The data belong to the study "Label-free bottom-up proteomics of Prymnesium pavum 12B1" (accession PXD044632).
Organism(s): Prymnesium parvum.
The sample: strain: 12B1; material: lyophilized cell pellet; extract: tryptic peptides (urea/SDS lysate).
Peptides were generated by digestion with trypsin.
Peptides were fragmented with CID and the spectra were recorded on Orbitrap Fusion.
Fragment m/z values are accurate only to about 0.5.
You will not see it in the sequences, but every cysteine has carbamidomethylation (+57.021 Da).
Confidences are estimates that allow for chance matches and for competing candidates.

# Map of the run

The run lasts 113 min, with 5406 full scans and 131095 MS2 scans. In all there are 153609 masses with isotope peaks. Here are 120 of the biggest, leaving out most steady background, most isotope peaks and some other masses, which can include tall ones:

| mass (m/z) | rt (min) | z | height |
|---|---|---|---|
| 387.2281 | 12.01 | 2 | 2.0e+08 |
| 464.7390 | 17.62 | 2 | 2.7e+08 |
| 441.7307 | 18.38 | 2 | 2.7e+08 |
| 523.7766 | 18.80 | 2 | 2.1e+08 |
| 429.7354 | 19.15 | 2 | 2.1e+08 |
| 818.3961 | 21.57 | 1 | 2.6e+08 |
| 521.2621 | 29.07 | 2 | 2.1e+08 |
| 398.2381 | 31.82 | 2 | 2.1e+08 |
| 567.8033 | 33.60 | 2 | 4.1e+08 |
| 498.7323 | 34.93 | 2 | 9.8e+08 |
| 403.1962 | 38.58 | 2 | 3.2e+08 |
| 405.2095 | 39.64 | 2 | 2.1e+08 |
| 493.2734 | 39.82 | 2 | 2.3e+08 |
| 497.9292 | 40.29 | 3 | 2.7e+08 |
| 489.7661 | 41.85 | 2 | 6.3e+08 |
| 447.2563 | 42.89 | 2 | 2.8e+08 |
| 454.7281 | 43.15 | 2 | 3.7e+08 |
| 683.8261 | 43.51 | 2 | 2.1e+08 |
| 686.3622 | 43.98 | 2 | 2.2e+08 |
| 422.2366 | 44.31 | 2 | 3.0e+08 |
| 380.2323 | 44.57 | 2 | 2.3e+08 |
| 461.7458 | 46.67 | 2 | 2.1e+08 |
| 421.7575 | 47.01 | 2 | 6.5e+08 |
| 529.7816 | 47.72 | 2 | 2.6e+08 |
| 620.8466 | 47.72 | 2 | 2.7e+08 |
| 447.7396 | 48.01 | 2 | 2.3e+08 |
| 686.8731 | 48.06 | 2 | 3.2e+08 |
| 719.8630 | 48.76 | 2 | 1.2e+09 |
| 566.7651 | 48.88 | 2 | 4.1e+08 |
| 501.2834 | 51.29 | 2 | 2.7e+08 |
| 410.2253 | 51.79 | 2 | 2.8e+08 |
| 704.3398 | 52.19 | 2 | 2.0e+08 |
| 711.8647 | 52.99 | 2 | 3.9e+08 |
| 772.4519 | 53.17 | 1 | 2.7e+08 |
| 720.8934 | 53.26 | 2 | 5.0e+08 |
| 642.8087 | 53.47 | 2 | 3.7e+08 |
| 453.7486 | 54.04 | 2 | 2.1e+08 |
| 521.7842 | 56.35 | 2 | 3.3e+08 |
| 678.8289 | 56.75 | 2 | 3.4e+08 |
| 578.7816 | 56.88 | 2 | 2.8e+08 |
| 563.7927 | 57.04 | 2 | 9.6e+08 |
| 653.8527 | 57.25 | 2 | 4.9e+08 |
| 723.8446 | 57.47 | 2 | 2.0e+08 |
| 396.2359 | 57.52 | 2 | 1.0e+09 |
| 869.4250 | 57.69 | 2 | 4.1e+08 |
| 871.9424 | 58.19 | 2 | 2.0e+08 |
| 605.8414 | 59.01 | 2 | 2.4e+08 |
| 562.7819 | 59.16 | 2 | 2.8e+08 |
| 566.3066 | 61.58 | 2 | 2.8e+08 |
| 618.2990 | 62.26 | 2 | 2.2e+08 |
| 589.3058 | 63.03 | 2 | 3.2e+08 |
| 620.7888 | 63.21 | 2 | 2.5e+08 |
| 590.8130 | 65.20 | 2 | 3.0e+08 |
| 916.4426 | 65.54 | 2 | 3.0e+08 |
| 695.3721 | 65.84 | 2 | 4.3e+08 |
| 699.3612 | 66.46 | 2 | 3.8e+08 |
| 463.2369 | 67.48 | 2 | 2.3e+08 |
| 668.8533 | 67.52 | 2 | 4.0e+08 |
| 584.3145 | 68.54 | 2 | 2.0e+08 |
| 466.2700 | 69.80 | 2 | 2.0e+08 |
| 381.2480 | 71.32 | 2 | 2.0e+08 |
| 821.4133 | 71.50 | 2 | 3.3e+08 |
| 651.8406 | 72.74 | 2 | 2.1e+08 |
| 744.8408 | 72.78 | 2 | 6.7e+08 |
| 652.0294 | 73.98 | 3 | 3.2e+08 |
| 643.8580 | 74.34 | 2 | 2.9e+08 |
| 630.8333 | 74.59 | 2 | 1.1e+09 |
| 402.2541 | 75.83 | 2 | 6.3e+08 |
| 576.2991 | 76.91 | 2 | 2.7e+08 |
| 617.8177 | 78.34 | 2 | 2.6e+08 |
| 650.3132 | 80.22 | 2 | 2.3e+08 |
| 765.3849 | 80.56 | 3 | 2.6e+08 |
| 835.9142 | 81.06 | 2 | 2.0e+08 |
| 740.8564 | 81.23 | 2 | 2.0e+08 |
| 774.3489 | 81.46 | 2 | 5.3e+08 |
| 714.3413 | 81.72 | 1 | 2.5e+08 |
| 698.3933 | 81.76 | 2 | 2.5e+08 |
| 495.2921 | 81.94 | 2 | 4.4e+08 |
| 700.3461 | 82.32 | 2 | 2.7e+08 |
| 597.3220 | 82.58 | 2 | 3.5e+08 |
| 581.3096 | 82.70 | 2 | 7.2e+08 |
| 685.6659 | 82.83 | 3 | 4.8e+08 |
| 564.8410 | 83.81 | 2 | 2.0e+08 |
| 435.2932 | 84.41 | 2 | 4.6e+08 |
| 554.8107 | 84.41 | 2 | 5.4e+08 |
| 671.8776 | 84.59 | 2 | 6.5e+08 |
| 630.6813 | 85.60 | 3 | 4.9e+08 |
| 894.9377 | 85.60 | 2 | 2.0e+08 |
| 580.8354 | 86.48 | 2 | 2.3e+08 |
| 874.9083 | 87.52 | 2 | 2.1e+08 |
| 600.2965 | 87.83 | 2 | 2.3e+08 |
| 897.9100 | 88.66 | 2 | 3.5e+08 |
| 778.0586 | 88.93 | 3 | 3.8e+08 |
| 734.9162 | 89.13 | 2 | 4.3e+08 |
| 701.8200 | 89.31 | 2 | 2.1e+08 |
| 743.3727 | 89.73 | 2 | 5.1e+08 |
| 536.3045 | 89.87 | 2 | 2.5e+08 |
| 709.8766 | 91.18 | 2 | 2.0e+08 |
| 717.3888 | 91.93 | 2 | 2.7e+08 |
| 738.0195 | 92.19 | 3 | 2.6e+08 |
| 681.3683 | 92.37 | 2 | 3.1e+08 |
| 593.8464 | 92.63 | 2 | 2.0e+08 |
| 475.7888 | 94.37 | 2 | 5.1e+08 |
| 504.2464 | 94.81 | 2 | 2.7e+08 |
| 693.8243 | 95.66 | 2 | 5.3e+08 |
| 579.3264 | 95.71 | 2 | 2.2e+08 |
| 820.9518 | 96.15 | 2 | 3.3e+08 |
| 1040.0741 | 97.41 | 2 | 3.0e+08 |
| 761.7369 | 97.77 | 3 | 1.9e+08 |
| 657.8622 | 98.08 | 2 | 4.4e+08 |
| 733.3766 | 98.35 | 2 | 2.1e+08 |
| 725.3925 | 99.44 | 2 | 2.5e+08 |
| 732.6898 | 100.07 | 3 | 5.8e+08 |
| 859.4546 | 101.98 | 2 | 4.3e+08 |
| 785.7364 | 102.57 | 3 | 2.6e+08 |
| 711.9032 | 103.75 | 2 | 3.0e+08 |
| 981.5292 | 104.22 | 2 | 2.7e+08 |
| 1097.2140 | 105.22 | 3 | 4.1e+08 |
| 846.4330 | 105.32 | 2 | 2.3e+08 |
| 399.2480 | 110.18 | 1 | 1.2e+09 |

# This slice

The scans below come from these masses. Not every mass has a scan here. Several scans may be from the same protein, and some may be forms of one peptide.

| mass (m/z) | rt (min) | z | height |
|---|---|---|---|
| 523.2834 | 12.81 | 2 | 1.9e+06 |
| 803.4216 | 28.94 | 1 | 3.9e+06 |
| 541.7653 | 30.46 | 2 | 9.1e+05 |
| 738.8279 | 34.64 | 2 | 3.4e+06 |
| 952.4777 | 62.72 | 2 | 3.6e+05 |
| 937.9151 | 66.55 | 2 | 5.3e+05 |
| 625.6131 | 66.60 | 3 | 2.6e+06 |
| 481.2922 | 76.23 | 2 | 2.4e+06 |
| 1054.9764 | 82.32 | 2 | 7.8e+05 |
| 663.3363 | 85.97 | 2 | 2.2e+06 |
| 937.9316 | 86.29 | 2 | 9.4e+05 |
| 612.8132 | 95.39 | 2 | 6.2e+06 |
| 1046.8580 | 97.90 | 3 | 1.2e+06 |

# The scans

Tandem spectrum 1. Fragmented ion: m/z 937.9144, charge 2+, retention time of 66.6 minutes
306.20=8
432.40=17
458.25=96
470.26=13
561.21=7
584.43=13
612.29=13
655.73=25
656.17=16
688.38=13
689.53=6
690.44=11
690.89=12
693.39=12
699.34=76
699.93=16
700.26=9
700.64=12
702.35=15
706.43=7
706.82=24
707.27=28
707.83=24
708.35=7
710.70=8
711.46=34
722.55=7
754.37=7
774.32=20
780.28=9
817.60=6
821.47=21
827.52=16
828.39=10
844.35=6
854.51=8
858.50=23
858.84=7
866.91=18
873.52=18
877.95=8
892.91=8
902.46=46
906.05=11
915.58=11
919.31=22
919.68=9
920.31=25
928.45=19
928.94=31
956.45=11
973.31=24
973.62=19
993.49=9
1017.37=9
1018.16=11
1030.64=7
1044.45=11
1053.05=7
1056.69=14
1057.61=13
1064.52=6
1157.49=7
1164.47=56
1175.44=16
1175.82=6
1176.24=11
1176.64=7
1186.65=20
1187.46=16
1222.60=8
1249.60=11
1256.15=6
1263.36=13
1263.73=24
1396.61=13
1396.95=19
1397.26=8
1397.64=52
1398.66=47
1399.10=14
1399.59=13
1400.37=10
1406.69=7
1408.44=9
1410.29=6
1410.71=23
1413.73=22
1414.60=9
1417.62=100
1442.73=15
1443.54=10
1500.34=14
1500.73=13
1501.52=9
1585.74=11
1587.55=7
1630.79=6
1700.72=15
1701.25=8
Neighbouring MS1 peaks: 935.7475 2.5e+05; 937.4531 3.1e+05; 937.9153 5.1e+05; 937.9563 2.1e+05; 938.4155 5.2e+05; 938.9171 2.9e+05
Top hit: AAGQHFVFDAEEDPADR (99%)
From: ABC transporter domain-containing protein (AB1Y20_017959, A0AB34JM39)
Peaks accounted for: 458.25 (y4), 702.35 (y6), 902.46 (y8), 1017.37 (y9), 1164.47 (y10), 1263.73 (y11), 1410.71 (y12), 866.91 (y15(2+)), 612.29 (b6), 711.46 (b7), 858.50 (b8), 973.62 (b9), 1044.45 (b10), 1417.62 (b13), 1585.74 (b15), 1700.72 (b16), 693.39 (b7-H2O), 956.45 (b9-NH3), 584.43 (a6), 928.94 (precursor-H2O(2+))

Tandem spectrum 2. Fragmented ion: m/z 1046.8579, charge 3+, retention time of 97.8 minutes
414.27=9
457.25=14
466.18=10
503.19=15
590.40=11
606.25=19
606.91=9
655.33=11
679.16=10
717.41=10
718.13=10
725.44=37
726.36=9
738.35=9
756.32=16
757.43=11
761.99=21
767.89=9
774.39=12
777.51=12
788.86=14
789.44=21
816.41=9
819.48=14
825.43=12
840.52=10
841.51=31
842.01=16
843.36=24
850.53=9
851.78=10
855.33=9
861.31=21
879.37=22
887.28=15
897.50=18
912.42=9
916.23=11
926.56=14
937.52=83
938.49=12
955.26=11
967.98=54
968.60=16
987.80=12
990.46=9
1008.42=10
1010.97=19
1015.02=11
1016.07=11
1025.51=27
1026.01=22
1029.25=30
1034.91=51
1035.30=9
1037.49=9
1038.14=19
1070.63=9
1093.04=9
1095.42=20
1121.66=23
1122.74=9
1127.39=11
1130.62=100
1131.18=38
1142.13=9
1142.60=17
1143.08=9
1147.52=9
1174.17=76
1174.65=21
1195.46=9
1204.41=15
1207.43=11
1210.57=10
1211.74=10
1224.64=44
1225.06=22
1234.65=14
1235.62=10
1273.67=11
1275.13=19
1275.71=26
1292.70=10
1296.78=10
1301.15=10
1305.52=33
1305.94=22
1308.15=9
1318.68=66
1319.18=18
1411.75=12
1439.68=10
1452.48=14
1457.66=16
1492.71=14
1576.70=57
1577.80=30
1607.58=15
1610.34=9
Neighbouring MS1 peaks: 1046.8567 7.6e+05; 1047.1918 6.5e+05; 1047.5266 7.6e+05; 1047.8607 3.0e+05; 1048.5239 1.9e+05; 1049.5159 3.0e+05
Top hit: AASSWSTTSPIDGPVFTKPLSAPDPVPEAGR (99%)
From: Uncharacterized protein (AB1Y20_004063, A0AB34J733)
Peaks accounted for: 725.44 (y7), 840.52 (y8), 937.52 (y9), 1008.42 (y10), 1095.42 (y11), 767.89 (y15(2+)), 841.51 (y16(2+)), 967.98 (y19(2+)), 1025.51 (y20(2+)), 1130.62 (y22(2+)), 1174.17 (y23(2+)), 1224.64 (y24(2+)), 1275.13 (y25(2+)), 1318.68 (y26(2+)), 1411.75 (y27(2+)), 503.19 (b5), 590.40 (b6), 879.37 (b9), 1457.66 (b15), 414.27 (y4-H2O), 774.39 (b8-H2O), 1305.52 (y13 or b26(2+)), 726.36 (y7 13C), 938.49 (y9 13C)

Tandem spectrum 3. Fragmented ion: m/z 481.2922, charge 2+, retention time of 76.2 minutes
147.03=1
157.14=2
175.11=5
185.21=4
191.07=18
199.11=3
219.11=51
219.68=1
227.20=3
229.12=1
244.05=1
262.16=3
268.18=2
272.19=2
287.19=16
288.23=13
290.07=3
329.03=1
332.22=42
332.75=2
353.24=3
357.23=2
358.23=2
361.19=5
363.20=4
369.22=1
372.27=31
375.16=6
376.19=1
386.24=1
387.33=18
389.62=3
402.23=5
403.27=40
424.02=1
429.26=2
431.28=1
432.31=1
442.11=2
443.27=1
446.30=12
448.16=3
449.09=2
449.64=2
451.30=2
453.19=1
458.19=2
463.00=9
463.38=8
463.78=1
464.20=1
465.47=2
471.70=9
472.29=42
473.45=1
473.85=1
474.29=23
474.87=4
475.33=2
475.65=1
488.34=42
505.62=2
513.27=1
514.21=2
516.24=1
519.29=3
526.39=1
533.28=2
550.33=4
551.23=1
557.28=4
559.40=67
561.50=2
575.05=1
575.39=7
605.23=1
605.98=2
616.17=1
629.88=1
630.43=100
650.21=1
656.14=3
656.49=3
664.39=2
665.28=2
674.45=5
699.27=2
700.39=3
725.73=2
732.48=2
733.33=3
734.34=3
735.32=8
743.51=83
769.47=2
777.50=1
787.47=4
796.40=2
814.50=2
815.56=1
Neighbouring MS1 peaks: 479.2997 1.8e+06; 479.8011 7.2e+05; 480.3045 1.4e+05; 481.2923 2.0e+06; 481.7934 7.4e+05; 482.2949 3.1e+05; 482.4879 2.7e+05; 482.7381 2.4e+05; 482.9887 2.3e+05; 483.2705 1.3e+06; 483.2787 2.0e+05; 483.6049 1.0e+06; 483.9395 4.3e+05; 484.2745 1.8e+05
Top hit: FAIAATVIR (99%)
From: ABC transporter domain-containing protein (AB1Y20_017959, A0AB34JM39)
Peaks accounted for: 175.11 (y1), 288.23 (y2), 387.33 (y3), 488.34 (y4), 559.40 (y5), 630.43 (y6), 743.51 (y7), 372.27 (y7(2+)), 814.50 (y8), 219.11 (b2), 332.22 (b3), 403.27 (b4), 474.29 (b5), 575.39 (b6), 674.45 (b7), 787.47 (b8), 557.28 (b6-H2O), 656.49 (b7-H2O), 769.47 (b8-H2O), 191.07 (a2), 446.30 (a5), 472.29 (precursor-H2O(2+)), 815.56 (y8 13C)

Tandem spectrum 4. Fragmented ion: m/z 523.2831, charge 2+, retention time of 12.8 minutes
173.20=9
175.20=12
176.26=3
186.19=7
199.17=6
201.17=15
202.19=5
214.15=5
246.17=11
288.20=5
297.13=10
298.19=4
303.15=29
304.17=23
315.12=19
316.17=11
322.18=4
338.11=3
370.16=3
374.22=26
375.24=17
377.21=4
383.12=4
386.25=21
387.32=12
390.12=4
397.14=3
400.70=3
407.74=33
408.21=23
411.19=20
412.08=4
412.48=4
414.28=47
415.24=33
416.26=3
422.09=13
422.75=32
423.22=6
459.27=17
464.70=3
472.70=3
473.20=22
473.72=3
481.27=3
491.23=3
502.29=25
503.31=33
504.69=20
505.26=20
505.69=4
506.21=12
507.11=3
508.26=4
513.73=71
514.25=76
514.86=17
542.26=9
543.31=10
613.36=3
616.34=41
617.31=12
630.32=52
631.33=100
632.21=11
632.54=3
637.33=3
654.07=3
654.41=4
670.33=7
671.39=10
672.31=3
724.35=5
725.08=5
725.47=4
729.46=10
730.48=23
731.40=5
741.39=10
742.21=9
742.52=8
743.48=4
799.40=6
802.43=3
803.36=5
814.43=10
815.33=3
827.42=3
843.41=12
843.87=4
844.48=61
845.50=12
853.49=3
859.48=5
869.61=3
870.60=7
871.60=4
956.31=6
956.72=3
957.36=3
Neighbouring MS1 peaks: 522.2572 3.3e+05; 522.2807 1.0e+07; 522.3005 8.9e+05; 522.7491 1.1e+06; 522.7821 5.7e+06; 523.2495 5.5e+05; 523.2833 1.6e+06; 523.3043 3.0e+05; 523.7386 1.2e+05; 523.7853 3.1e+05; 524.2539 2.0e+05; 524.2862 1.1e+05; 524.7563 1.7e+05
Top hit: no confident match

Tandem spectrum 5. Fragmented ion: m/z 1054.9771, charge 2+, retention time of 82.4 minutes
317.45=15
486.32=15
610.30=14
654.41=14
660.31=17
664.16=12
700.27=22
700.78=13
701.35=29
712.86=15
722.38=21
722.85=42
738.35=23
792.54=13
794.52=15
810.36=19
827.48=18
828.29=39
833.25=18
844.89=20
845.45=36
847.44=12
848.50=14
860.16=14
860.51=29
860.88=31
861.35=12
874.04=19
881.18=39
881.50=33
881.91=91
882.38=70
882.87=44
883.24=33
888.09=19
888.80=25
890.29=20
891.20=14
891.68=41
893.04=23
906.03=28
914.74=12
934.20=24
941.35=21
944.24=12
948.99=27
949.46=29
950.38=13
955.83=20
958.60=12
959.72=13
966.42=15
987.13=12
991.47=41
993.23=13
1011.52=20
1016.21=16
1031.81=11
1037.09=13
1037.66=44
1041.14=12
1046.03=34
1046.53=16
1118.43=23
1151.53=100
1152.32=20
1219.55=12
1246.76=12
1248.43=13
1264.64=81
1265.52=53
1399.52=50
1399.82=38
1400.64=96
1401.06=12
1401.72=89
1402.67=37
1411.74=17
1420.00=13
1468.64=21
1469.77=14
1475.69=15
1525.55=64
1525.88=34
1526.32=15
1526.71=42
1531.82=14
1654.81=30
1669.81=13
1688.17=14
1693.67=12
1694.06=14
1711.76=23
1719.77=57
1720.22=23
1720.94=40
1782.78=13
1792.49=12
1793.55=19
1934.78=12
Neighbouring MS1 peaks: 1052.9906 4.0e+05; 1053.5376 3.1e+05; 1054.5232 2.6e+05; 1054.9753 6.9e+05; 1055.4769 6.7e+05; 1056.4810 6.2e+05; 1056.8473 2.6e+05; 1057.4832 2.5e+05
Top hit: VINAGEGGFLCTDDDEVAAR (99%)
From: Uncharacterized protein (AB1Y20_004063, A0AB34J733)
Peaks accounted for: 660.31 (y6), 890.29 (y8), 991.47 (y9), 1151.53 (y10), 1264.64 (y11), 1411.74 (y12), 1468.64 (y13), 1525.55 (y14), 1654.81 (y15), 1711.76 (y16), 1782.78 (y17), 948.99 (y18(2+)), 845.45 (b9), 958.60 (b10), 1118.43 (b11), 1219.55 (b12), 1693.67 (b16), 1934.78 (b19), 827.48 (b9-H2O), 828.29 (y15(2+) or b9-NH3), 1046.03 (precursor-H2O(2+)), 891.20 (y8 13C), 1265.52 (y11 13C), 1469.77 (y13 13C)

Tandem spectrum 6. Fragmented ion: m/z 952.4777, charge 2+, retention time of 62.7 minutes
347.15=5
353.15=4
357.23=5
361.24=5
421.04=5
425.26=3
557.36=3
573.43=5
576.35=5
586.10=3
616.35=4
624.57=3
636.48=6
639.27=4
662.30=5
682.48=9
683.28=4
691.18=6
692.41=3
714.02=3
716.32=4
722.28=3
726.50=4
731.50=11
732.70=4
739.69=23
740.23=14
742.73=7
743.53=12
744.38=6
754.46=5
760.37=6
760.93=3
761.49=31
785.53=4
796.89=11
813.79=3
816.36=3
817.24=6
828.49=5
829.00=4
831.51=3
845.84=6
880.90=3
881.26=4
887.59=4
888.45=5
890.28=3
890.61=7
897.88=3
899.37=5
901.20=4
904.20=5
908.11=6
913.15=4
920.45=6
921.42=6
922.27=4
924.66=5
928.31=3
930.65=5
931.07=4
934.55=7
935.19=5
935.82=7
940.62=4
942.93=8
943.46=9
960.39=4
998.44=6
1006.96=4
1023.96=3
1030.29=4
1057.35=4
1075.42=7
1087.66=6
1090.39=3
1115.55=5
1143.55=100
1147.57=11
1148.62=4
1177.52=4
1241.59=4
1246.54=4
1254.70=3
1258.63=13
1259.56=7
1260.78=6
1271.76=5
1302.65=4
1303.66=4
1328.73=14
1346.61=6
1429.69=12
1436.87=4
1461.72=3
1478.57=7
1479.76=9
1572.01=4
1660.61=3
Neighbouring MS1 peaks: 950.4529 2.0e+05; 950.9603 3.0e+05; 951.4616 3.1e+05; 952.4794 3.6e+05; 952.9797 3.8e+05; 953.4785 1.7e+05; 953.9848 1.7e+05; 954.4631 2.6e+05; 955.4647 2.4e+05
Top hit: VIVYTGQPGVECTANAPK (99%)
From: ABC transporter domain-containing protein (AB1Y20_017959, A0AB34JM39)
Peaks accounted for: 890.61 (y8), 1143.55 (y11), 1271.76 (y12), 1328.73 (y13), 1429.69 (y14), 796.89 (y15(2+)), 576.35 (b5), 1254.70 (y12-NH3), 743.53 (b7-H2O), 761.49 (y7 or b7), 943.46 (precursor-H2O(2+))

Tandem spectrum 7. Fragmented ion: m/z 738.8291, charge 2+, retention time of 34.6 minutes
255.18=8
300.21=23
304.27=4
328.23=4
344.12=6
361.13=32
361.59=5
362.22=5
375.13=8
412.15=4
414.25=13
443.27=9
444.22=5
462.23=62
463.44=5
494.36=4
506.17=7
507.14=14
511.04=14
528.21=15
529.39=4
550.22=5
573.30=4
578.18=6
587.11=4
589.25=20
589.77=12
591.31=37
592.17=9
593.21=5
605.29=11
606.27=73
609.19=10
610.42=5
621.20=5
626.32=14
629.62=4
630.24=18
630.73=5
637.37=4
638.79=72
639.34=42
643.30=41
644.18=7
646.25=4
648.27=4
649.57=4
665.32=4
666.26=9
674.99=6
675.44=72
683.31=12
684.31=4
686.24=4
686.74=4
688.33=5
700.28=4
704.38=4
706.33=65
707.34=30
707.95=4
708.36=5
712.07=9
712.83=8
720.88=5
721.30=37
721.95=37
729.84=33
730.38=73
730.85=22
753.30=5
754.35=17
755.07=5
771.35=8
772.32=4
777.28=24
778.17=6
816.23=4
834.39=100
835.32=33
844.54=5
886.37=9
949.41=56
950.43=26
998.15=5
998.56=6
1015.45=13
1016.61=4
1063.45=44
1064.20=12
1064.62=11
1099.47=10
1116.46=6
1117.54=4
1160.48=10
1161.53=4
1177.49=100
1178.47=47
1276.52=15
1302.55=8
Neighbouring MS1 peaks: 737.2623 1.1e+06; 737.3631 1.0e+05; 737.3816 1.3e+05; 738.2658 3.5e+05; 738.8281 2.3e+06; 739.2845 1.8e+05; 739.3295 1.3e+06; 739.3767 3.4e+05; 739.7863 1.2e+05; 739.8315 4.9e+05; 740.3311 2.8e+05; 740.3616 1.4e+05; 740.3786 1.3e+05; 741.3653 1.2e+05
Top hit: SLVNNDGADETGER (99%)
From: ABC transporter domain-containing protein (AB1Y20_017959, A0AB34JM39)
Peaks accounted for: 304.27 (y2), 361.13 (y3), 462.23 (y4), 591.31 (y5), 706.33 (y6), 777.28 (y7), 834.39 (y8), 949.41 (y9), 1063.45 (y10), 1177.49 (y11), 589.25 (y11(2+)), 1276.52 (y12), 638.79 (y12(2+)), 300.21 (b3), 414.25 (b4), 528.21 (b5), 643.30 (b6), 700.28 (b7), 771.35 (b8), 886.37 (b9), 1015.45 (b10), 1116.46 (b11), 1302.55 (b13), 344.12 (y3-NH3), 573.30 (y5-H2O), 688.33 (y6-H2O), 1160.48 (y11-NH3), 626.32 (b6-NH3), 683.31 (b7-NH3), 753.30 (b8-H2O), 754.35 (b8-NH3), 1099.47 (b11-NH3), 729.84 (precursor-H2O(2+)), 529.39 (b5 13C), 592.17 (y5 13C), 644.18 (b6 13C), 684.31 (b7-NH3 13C), 707.34 (y6 13C), 772.32 (b8 13C), 778.17 (y7 13C), 835.32 (y8 13C), 950.43 (y9 13C), 1016.61 (b10 13C), 1117.54 (b11 13C), 1161.53 (y11-NH3 13C), 1178.47 (y11 13C)

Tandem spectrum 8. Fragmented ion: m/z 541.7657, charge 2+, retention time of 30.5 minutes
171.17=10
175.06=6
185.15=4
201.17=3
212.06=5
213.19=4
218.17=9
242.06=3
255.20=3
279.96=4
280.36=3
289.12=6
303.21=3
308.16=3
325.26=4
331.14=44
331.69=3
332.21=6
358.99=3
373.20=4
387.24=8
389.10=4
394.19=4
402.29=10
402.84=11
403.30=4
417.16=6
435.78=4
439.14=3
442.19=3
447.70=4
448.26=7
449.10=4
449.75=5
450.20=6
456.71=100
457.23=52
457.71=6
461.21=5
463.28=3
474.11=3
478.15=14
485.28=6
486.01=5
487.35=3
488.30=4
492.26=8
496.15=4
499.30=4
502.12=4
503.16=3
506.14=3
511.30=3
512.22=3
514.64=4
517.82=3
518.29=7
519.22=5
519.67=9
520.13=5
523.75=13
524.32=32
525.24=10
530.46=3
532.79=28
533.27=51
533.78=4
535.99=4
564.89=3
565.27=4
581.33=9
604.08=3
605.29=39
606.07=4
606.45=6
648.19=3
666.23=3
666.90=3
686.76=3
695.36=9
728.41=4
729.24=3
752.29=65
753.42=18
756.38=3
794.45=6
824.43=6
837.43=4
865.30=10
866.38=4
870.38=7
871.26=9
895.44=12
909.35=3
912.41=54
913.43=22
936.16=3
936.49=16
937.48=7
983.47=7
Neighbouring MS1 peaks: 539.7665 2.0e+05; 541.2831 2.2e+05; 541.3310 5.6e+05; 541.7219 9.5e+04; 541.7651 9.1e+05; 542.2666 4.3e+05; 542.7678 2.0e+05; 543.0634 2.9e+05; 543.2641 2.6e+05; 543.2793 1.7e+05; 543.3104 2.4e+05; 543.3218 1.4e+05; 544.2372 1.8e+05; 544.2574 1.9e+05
Top hit: VACFSTQAAK (99%)
From: Uncharacterized protein (AB1Y20_004063, A0AB34J733)
Peaks accounted for: 218.17 (y2), 289.12 (y3), 417.16 (y4), 518.29 (y5), 605.29 (y6), 752.29 (y7), 912.41 (y8), 456.71 (y8(2+)), 983.47 (y9), 171.17 (b2), 331.14 (b3), 478.15 (b4), 565.27 (b5), 666.23 (b6), 794.45 (b7), 865.30 (b8), 936.49 (b9), 895.44 (y8-NH3), 648.19 (b6-H2O), 450.20 (a4), 532.79 (precursor-H2O(2+)), 753.42 (y7 13C), 866.38 (b8 13C), 913.43 (y8 13C), 937.48 (b9 13C)

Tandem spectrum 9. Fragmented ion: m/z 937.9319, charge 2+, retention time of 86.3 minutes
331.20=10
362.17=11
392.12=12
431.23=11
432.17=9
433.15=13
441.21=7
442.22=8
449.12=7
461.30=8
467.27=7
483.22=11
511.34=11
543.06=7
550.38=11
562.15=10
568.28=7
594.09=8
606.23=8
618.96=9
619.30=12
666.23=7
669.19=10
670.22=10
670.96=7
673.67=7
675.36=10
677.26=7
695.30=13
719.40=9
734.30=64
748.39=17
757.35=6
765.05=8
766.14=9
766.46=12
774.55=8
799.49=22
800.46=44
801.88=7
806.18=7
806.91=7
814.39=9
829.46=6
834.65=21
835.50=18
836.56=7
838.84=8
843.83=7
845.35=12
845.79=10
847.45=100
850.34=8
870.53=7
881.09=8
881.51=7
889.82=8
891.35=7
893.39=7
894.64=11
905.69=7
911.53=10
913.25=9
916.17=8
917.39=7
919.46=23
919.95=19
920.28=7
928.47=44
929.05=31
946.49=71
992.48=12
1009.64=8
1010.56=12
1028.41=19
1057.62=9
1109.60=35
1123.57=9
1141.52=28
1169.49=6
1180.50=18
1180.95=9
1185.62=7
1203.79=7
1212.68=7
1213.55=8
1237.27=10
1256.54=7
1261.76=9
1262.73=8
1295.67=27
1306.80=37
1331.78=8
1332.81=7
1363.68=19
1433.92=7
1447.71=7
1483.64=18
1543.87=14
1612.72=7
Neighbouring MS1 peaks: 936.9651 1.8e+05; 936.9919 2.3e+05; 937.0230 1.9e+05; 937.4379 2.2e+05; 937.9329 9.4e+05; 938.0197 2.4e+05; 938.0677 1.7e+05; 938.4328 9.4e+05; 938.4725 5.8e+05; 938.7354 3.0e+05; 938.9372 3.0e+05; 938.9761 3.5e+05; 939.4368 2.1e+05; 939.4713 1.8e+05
Top hit: YVESTDAYVIDTDDLR (99%)
From: Uncharacterized protein (AB1Y20_004063, A0AB34J733)
Peaks accounted for: 619.30 (y5), 734.30 (y6), 847.45 (y7), 946.49 (y8), 1109.60 (y9), 1180.50 (y10), 1295.67 (y11), 1483.64 (y13), 1612.72 (y14), 806.91 (y14(2+)), 392.12 (b3), 695.30 (b6), 1028.41 (b9), 1141.52 (b10), 1256.54 (b11), 829.46 (y7-H2O), 562.15 (b5-H2O), 677.26 (b6-H2O), 748.39 (b7-H2O), 1123.57 (b10-H2O), 929.05 (precursor-H2O(2+))

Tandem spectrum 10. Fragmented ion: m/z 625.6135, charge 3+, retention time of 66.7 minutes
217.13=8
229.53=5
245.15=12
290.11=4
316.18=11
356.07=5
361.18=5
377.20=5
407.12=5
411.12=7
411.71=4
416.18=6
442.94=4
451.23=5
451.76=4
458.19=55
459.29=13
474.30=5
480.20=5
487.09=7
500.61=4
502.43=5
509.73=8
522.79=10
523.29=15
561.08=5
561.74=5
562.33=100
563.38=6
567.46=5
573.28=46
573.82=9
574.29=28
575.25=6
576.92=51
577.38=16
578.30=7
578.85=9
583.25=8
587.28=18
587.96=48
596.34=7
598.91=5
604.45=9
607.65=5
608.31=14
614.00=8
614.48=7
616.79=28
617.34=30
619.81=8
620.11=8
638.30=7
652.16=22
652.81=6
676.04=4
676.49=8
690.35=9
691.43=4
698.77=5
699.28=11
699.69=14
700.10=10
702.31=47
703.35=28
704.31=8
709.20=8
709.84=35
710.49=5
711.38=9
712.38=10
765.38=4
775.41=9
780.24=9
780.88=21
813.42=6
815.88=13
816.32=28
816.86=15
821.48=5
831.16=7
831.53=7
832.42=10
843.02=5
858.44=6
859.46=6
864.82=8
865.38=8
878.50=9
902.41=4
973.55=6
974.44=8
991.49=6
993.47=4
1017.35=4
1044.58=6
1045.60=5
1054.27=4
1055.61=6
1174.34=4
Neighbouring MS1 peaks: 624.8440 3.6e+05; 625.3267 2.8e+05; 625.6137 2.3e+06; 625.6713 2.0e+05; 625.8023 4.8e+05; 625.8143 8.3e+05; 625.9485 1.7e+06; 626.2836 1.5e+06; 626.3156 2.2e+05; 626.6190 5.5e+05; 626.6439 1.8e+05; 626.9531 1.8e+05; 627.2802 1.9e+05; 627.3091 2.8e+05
Same neutral mass as scan 1, at another charge and at about the same time. Shared peaks include that scan's b7, b8, b9, b10, y4, y6 and y9.
Top hit: AAGQHFVFDAEEDPADR (99%)
From: ABC transporter domain-containing protein (AB1Y20_017959, A0AB34JM39)
Peaks accounted for: 290.11 (y2), 361.18 (y3), 458.19 (y4), 573.28 (y5), 702.31 (y6), 451.76 (y8(2+)), 1017.35 (y9), 711.38 (b7), 858.44 (b8), 973.55 (b9), 1044.58 (b10), 522.79 (b10(2+)), 587.28 (b11(2+)), 652.16 (b12(2+)), 573.82 (y10-H2O(2+)), 459.29 (y4 13C), 703.35 (y6 13C)

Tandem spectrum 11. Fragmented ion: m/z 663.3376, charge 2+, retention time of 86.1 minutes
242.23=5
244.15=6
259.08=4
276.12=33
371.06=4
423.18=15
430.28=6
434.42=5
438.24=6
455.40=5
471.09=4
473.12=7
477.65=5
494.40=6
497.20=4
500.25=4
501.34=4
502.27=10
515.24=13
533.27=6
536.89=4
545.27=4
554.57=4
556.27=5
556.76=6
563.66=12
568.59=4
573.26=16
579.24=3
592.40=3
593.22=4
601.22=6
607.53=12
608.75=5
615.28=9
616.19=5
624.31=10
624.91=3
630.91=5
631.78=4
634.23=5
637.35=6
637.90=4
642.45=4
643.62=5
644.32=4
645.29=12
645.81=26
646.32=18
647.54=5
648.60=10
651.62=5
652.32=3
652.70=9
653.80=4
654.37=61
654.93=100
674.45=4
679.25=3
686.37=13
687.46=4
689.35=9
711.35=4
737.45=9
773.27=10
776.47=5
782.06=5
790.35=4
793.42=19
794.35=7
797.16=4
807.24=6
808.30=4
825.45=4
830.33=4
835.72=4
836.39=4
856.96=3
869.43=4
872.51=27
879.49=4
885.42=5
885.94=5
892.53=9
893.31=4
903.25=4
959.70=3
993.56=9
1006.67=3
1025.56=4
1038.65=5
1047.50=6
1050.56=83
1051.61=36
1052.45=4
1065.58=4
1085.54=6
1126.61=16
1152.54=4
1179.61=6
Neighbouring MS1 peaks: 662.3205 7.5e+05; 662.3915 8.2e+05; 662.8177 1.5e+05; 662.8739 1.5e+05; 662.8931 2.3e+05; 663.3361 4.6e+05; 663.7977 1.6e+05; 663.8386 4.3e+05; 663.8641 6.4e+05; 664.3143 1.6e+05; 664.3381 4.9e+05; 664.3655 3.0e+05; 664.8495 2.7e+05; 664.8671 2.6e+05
Top hit: FQGTVQELFEK (99%)
From: ABC transporter domain-containing protein (AB1Y20_017959, A0AB34JM39)
Peaks accounted for: 423.18 (y3), 793.42 (y6), 892.53 (y7), 993.56 (y8), 1050.56 (y9), 533.27 (b5), 790.35 (b7), 1179.61 (b10), 515.24 (b5-H2O), 644.32 (b6-NH3), 773.27 (b7-NH3), 885.42 (b8-H2O), 276.12 (y2 or b2), 654.37 (precursor-H2O(2+)), 794.35 (y6 13C), 1051.61 (y9 13C)

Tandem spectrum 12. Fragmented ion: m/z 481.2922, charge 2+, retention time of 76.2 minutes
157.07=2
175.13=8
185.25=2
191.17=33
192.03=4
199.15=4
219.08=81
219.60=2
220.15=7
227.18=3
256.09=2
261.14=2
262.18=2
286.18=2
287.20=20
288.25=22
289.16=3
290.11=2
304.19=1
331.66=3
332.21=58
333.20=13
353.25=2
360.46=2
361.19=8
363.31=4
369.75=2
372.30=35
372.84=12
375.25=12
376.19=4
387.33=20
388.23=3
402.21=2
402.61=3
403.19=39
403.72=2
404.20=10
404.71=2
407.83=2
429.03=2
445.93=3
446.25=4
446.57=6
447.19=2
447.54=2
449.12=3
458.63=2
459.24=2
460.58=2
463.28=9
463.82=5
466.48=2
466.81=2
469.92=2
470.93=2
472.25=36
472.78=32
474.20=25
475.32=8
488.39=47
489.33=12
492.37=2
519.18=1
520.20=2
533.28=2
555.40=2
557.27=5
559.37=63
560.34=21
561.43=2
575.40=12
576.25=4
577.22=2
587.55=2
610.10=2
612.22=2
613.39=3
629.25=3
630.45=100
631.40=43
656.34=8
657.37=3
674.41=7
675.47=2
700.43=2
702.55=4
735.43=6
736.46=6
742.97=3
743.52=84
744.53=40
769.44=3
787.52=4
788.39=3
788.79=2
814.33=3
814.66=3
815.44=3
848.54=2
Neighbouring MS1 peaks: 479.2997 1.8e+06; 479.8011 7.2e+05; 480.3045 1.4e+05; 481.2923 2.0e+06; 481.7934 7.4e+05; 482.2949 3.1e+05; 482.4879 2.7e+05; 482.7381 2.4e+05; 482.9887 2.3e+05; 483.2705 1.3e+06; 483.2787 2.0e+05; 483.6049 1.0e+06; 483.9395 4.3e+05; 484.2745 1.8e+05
The same precursor as scan 3 and at about the same time. Shared peaks include that scan's y1, y2, y3, y4, y5, y6, y7 and y7(2+).
Top hit: FAIAATVIR (99%)
From: ABC transporter domain-containing protein (AB1Y20_017959, A0AB34JM39)
Peaks accounted for: 175.13 (y1), 288.25 (y2), 387.33 (y3), 488.39 (y4), 559.37 (y5), 630.45 (y6), 743.52 (y7), 372.30 (y7(2+)), 219.08 (b2), 332.21 (b3), 403.19 (b4), 474.20 (b5), 575.40 (b6), 674.41 (b7), 787.52 (b8), 613.39 (y6-NH3), 557.27 (b6-H2O), 656.34 (b7-H2O), 769.44 (b8-H2O), 191.17 (a2), 375.25 (a4), 472.25 (precursor-H2O(2+)), 388.23 (y3 13C), 475.32 (b5 13C), 489.33 (y4 13C), 560.34 (y5 13C), 576.25 (b6 13C), 631.40 (y6 13C), 657.37 (b7-H2O 13C), 675.47 (b7 13C), 744.53 (y7 13C)

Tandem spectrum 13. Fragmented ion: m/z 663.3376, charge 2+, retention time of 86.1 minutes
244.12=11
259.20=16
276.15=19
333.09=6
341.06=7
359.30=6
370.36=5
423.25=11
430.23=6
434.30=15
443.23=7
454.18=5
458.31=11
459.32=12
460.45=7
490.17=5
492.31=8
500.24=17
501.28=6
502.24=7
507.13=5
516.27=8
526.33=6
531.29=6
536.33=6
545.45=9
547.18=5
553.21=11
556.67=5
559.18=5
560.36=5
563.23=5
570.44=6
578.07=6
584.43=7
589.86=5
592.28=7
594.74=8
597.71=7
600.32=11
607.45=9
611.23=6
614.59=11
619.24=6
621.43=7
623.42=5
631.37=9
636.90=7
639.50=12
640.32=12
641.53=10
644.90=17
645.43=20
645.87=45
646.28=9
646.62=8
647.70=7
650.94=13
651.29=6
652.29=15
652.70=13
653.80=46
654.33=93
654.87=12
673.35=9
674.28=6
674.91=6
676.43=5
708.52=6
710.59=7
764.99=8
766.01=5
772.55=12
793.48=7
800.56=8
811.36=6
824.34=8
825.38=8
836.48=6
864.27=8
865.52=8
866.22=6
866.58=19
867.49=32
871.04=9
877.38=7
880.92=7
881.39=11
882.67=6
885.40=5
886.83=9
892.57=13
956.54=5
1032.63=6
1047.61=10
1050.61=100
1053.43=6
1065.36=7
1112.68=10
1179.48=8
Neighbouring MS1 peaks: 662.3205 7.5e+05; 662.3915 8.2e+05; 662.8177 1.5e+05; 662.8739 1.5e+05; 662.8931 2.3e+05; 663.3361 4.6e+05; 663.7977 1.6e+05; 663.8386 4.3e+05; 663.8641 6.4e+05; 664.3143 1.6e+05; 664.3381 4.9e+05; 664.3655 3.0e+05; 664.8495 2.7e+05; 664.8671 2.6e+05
The same precursor as scan 11 and at about the same time. Shared peaks include scan 11's y3, y6, y7 and y9.
Top hit: FQGTVQELFEK (99%)
From: ABC transporter domain-containing protein (AB1Y20_017959, A0AB34JM39)
Peaks accounted for: 423.25 (y3), 536.33 (y4), 793.48 (y6), 892.57 (y7), 1050.61 (y9), 434.30 (b4), 516.27 (b5-NH3), 259.20 (b2-NH3 or y2-NH3), 276.15 (b2 or y2), 654.33 (precursor-H2O(2+))

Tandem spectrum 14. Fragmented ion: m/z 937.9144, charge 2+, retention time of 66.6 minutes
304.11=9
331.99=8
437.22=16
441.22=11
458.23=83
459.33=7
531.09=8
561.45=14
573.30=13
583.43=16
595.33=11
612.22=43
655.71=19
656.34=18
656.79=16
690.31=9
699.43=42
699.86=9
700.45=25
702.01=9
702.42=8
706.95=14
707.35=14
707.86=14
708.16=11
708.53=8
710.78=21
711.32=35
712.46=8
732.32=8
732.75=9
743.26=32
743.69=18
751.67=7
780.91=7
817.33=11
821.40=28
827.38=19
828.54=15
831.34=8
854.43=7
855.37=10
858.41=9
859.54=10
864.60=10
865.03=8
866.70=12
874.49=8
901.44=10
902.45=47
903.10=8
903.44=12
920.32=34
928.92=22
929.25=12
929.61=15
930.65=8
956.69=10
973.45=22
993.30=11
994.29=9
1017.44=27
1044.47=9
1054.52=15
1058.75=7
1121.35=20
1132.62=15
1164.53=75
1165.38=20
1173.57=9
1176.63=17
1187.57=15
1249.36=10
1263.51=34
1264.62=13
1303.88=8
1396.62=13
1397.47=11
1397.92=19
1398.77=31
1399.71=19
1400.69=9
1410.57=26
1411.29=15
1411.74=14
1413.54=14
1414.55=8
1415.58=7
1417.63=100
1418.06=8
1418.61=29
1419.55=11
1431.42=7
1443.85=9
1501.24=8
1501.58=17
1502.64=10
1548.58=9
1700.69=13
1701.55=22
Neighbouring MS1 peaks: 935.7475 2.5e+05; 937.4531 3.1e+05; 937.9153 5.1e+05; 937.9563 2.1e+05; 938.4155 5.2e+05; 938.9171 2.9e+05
The same precursor as scan 1 and at about the same time. The peaks in common include scan 1's b16, y4, y6, y8, y9, y10, y11 and y12.
Top hit: AAGQHFVFDAEEDPADR (99%)
From: ABC transporter domain-containing protein (AB1Y20_017959, A0AB34JM39)
Peaks accounted for: 458.23 (y4), 573.30 (y5), 702.42 (y6), 831.34 (y7), 902.45 (y8), 1017.44 (y9), 1164.53 (y10), 1263.51 (y11), 1410.57 (y12), 612.22 (b6), 711.32 (b7), 858.41 (b8), 973.45 (b9), 1044.47 (b10), 1173.57 (b11), 1417.63 (b13), 1700.69 (b16), 441.22 (y4-NH3), 595.33 (b6-NH3), 437.22 (a5), 928.92 (precursor-H2O(2+)), 459.33 (y4 13C), 712.46 (b7 13C), 1165.38 (y10 13C), 1264.62 (y11 13C)

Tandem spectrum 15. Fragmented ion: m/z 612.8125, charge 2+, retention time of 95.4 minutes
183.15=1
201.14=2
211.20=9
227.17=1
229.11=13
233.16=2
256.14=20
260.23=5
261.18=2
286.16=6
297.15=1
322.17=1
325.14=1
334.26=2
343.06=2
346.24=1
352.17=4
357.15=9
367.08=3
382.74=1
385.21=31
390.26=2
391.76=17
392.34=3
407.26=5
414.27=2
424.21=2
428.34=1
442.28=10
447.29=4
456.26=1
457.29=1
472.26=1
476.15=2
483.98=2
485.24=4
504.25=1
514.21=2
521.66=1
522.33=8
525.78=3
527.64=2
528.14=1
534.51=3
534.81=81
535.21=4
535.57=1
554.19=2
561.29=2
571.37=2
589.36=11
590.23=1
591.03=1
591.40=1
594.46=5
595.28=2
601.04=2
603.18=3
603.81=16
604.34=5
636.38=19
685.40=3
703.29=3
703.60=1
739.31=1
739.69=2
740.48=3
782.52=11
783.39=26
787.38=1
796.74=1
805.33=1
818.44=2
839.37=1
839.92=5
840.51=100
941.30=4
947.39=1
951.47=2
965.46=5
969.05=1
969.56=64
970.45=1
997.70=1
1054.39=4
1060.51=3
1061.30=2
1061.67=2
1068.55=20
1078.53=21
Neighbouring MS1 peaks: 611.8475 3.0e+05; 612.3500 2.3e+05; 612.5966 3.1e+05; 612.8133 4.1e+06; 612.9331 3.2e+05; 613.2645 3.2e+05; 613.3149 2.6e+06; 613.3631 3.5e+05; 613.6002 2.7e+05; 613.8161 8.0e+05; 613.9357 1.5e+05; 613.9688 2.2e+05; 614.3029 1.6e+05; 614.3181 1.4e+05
Top hit: GVVEGFNDFLK (99%)
From: ABC transporter domain-containing protein (AB1Y20_017959, A0AB34JM39)
Peaks accounted for: 260.23 (y2), 407.26 (y3), 522.33 (y4), 636.38 (y5), 783.39 (y6), 392.34 (y6(2+)), 840.51 (y7), 969.56 (y8), 485.24 (y8(2+)), 1068.55 (y9), 534.81 (y9(2+)), 256.14 (b3), 385.21 (b4), 442.28 (b5), 589.36 (b6), 703.29 (b7), 818.44 (b8), 965.46 (b9), 1078.53 (b10), 951.47 (y8-H2O), 424.21 (b5-H2O), 571.37 (b6-H2O), 685.40 (b7-H2O), 1060.51 (b10-H2O), 357.15 (a4), 603.81 (precursor-H2O(2+)), 590.23 (b6 13C), 970.45 (y8 13C)

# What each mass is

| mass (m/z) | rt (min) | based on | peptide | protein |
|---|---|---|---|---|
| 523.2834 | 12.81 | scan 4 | not assigned | - |
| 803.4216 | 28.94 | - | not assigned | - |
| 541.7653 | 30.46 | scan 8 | VACFSTQAAK | Uncharacterized protein (A0AB34J733) |
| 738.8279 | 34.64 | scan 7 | SLVNNDGADETGER | ABC transporter domain-containing protein (A0AB34JM39) |
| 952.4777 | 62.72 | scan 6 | VIVYTGQPGVECTANAPK | ABC transporter domain-containing protein (A0AB34JM39) |
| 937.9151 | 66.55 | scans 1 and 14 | AAGQHFVFDAEEDPADR | ABC transporter domain-containing protein (A0AB34JM39) |
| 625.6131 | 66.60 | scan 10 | AAGQHFVFDAEEDPADR | ABC transporter domain-containing protein (A0AB34JM39) |
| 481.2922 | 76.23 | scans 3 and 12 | FAIAATVIR | ABC transporter domain-containing protein (A0AB34JM39) |
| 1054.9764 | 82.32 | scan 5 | VINAGEGGFLCTDDDEVAAR | Uncharacterized protein (A0AB34J733) |
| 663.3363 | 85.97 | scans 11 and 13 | FQGTVQELFEK | ABC transporter domain-containing protein (A0AB34JM39) |
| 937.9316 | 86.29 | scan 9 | YVESTDAYVIDTDDLR | Uncharacterized protein (A0AB34J733) |
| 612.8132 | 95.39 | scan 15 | GVVEGFNDFLK | ABC transporter domain-containing protein (A0AB34JM39) |
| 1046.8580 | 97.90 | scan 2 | AASSWSTTSPIDGPVFTKPLSAPDPVPEAGR | Uncharacterized protein (A0AB34J733) |

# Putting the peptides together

- Scans 1, 3, 6, 7, 10, 11, 12, 13, 14 and 15: 6 peptides of ABC transporter domain-containing protein (AB1Y20_017959, A0AB34JM39). These scans cover residues 237-245, 273-286, 480-490, 593-621 and 651-667 of its 680 residues.
- Scans 2, 5, 8 and 9: 4 peptides of Uncharacterized protein (AB1Y20_004063, A0AB34J733). These scans cover residues 237-267, 354-369 and 428-457 of its 643 residues.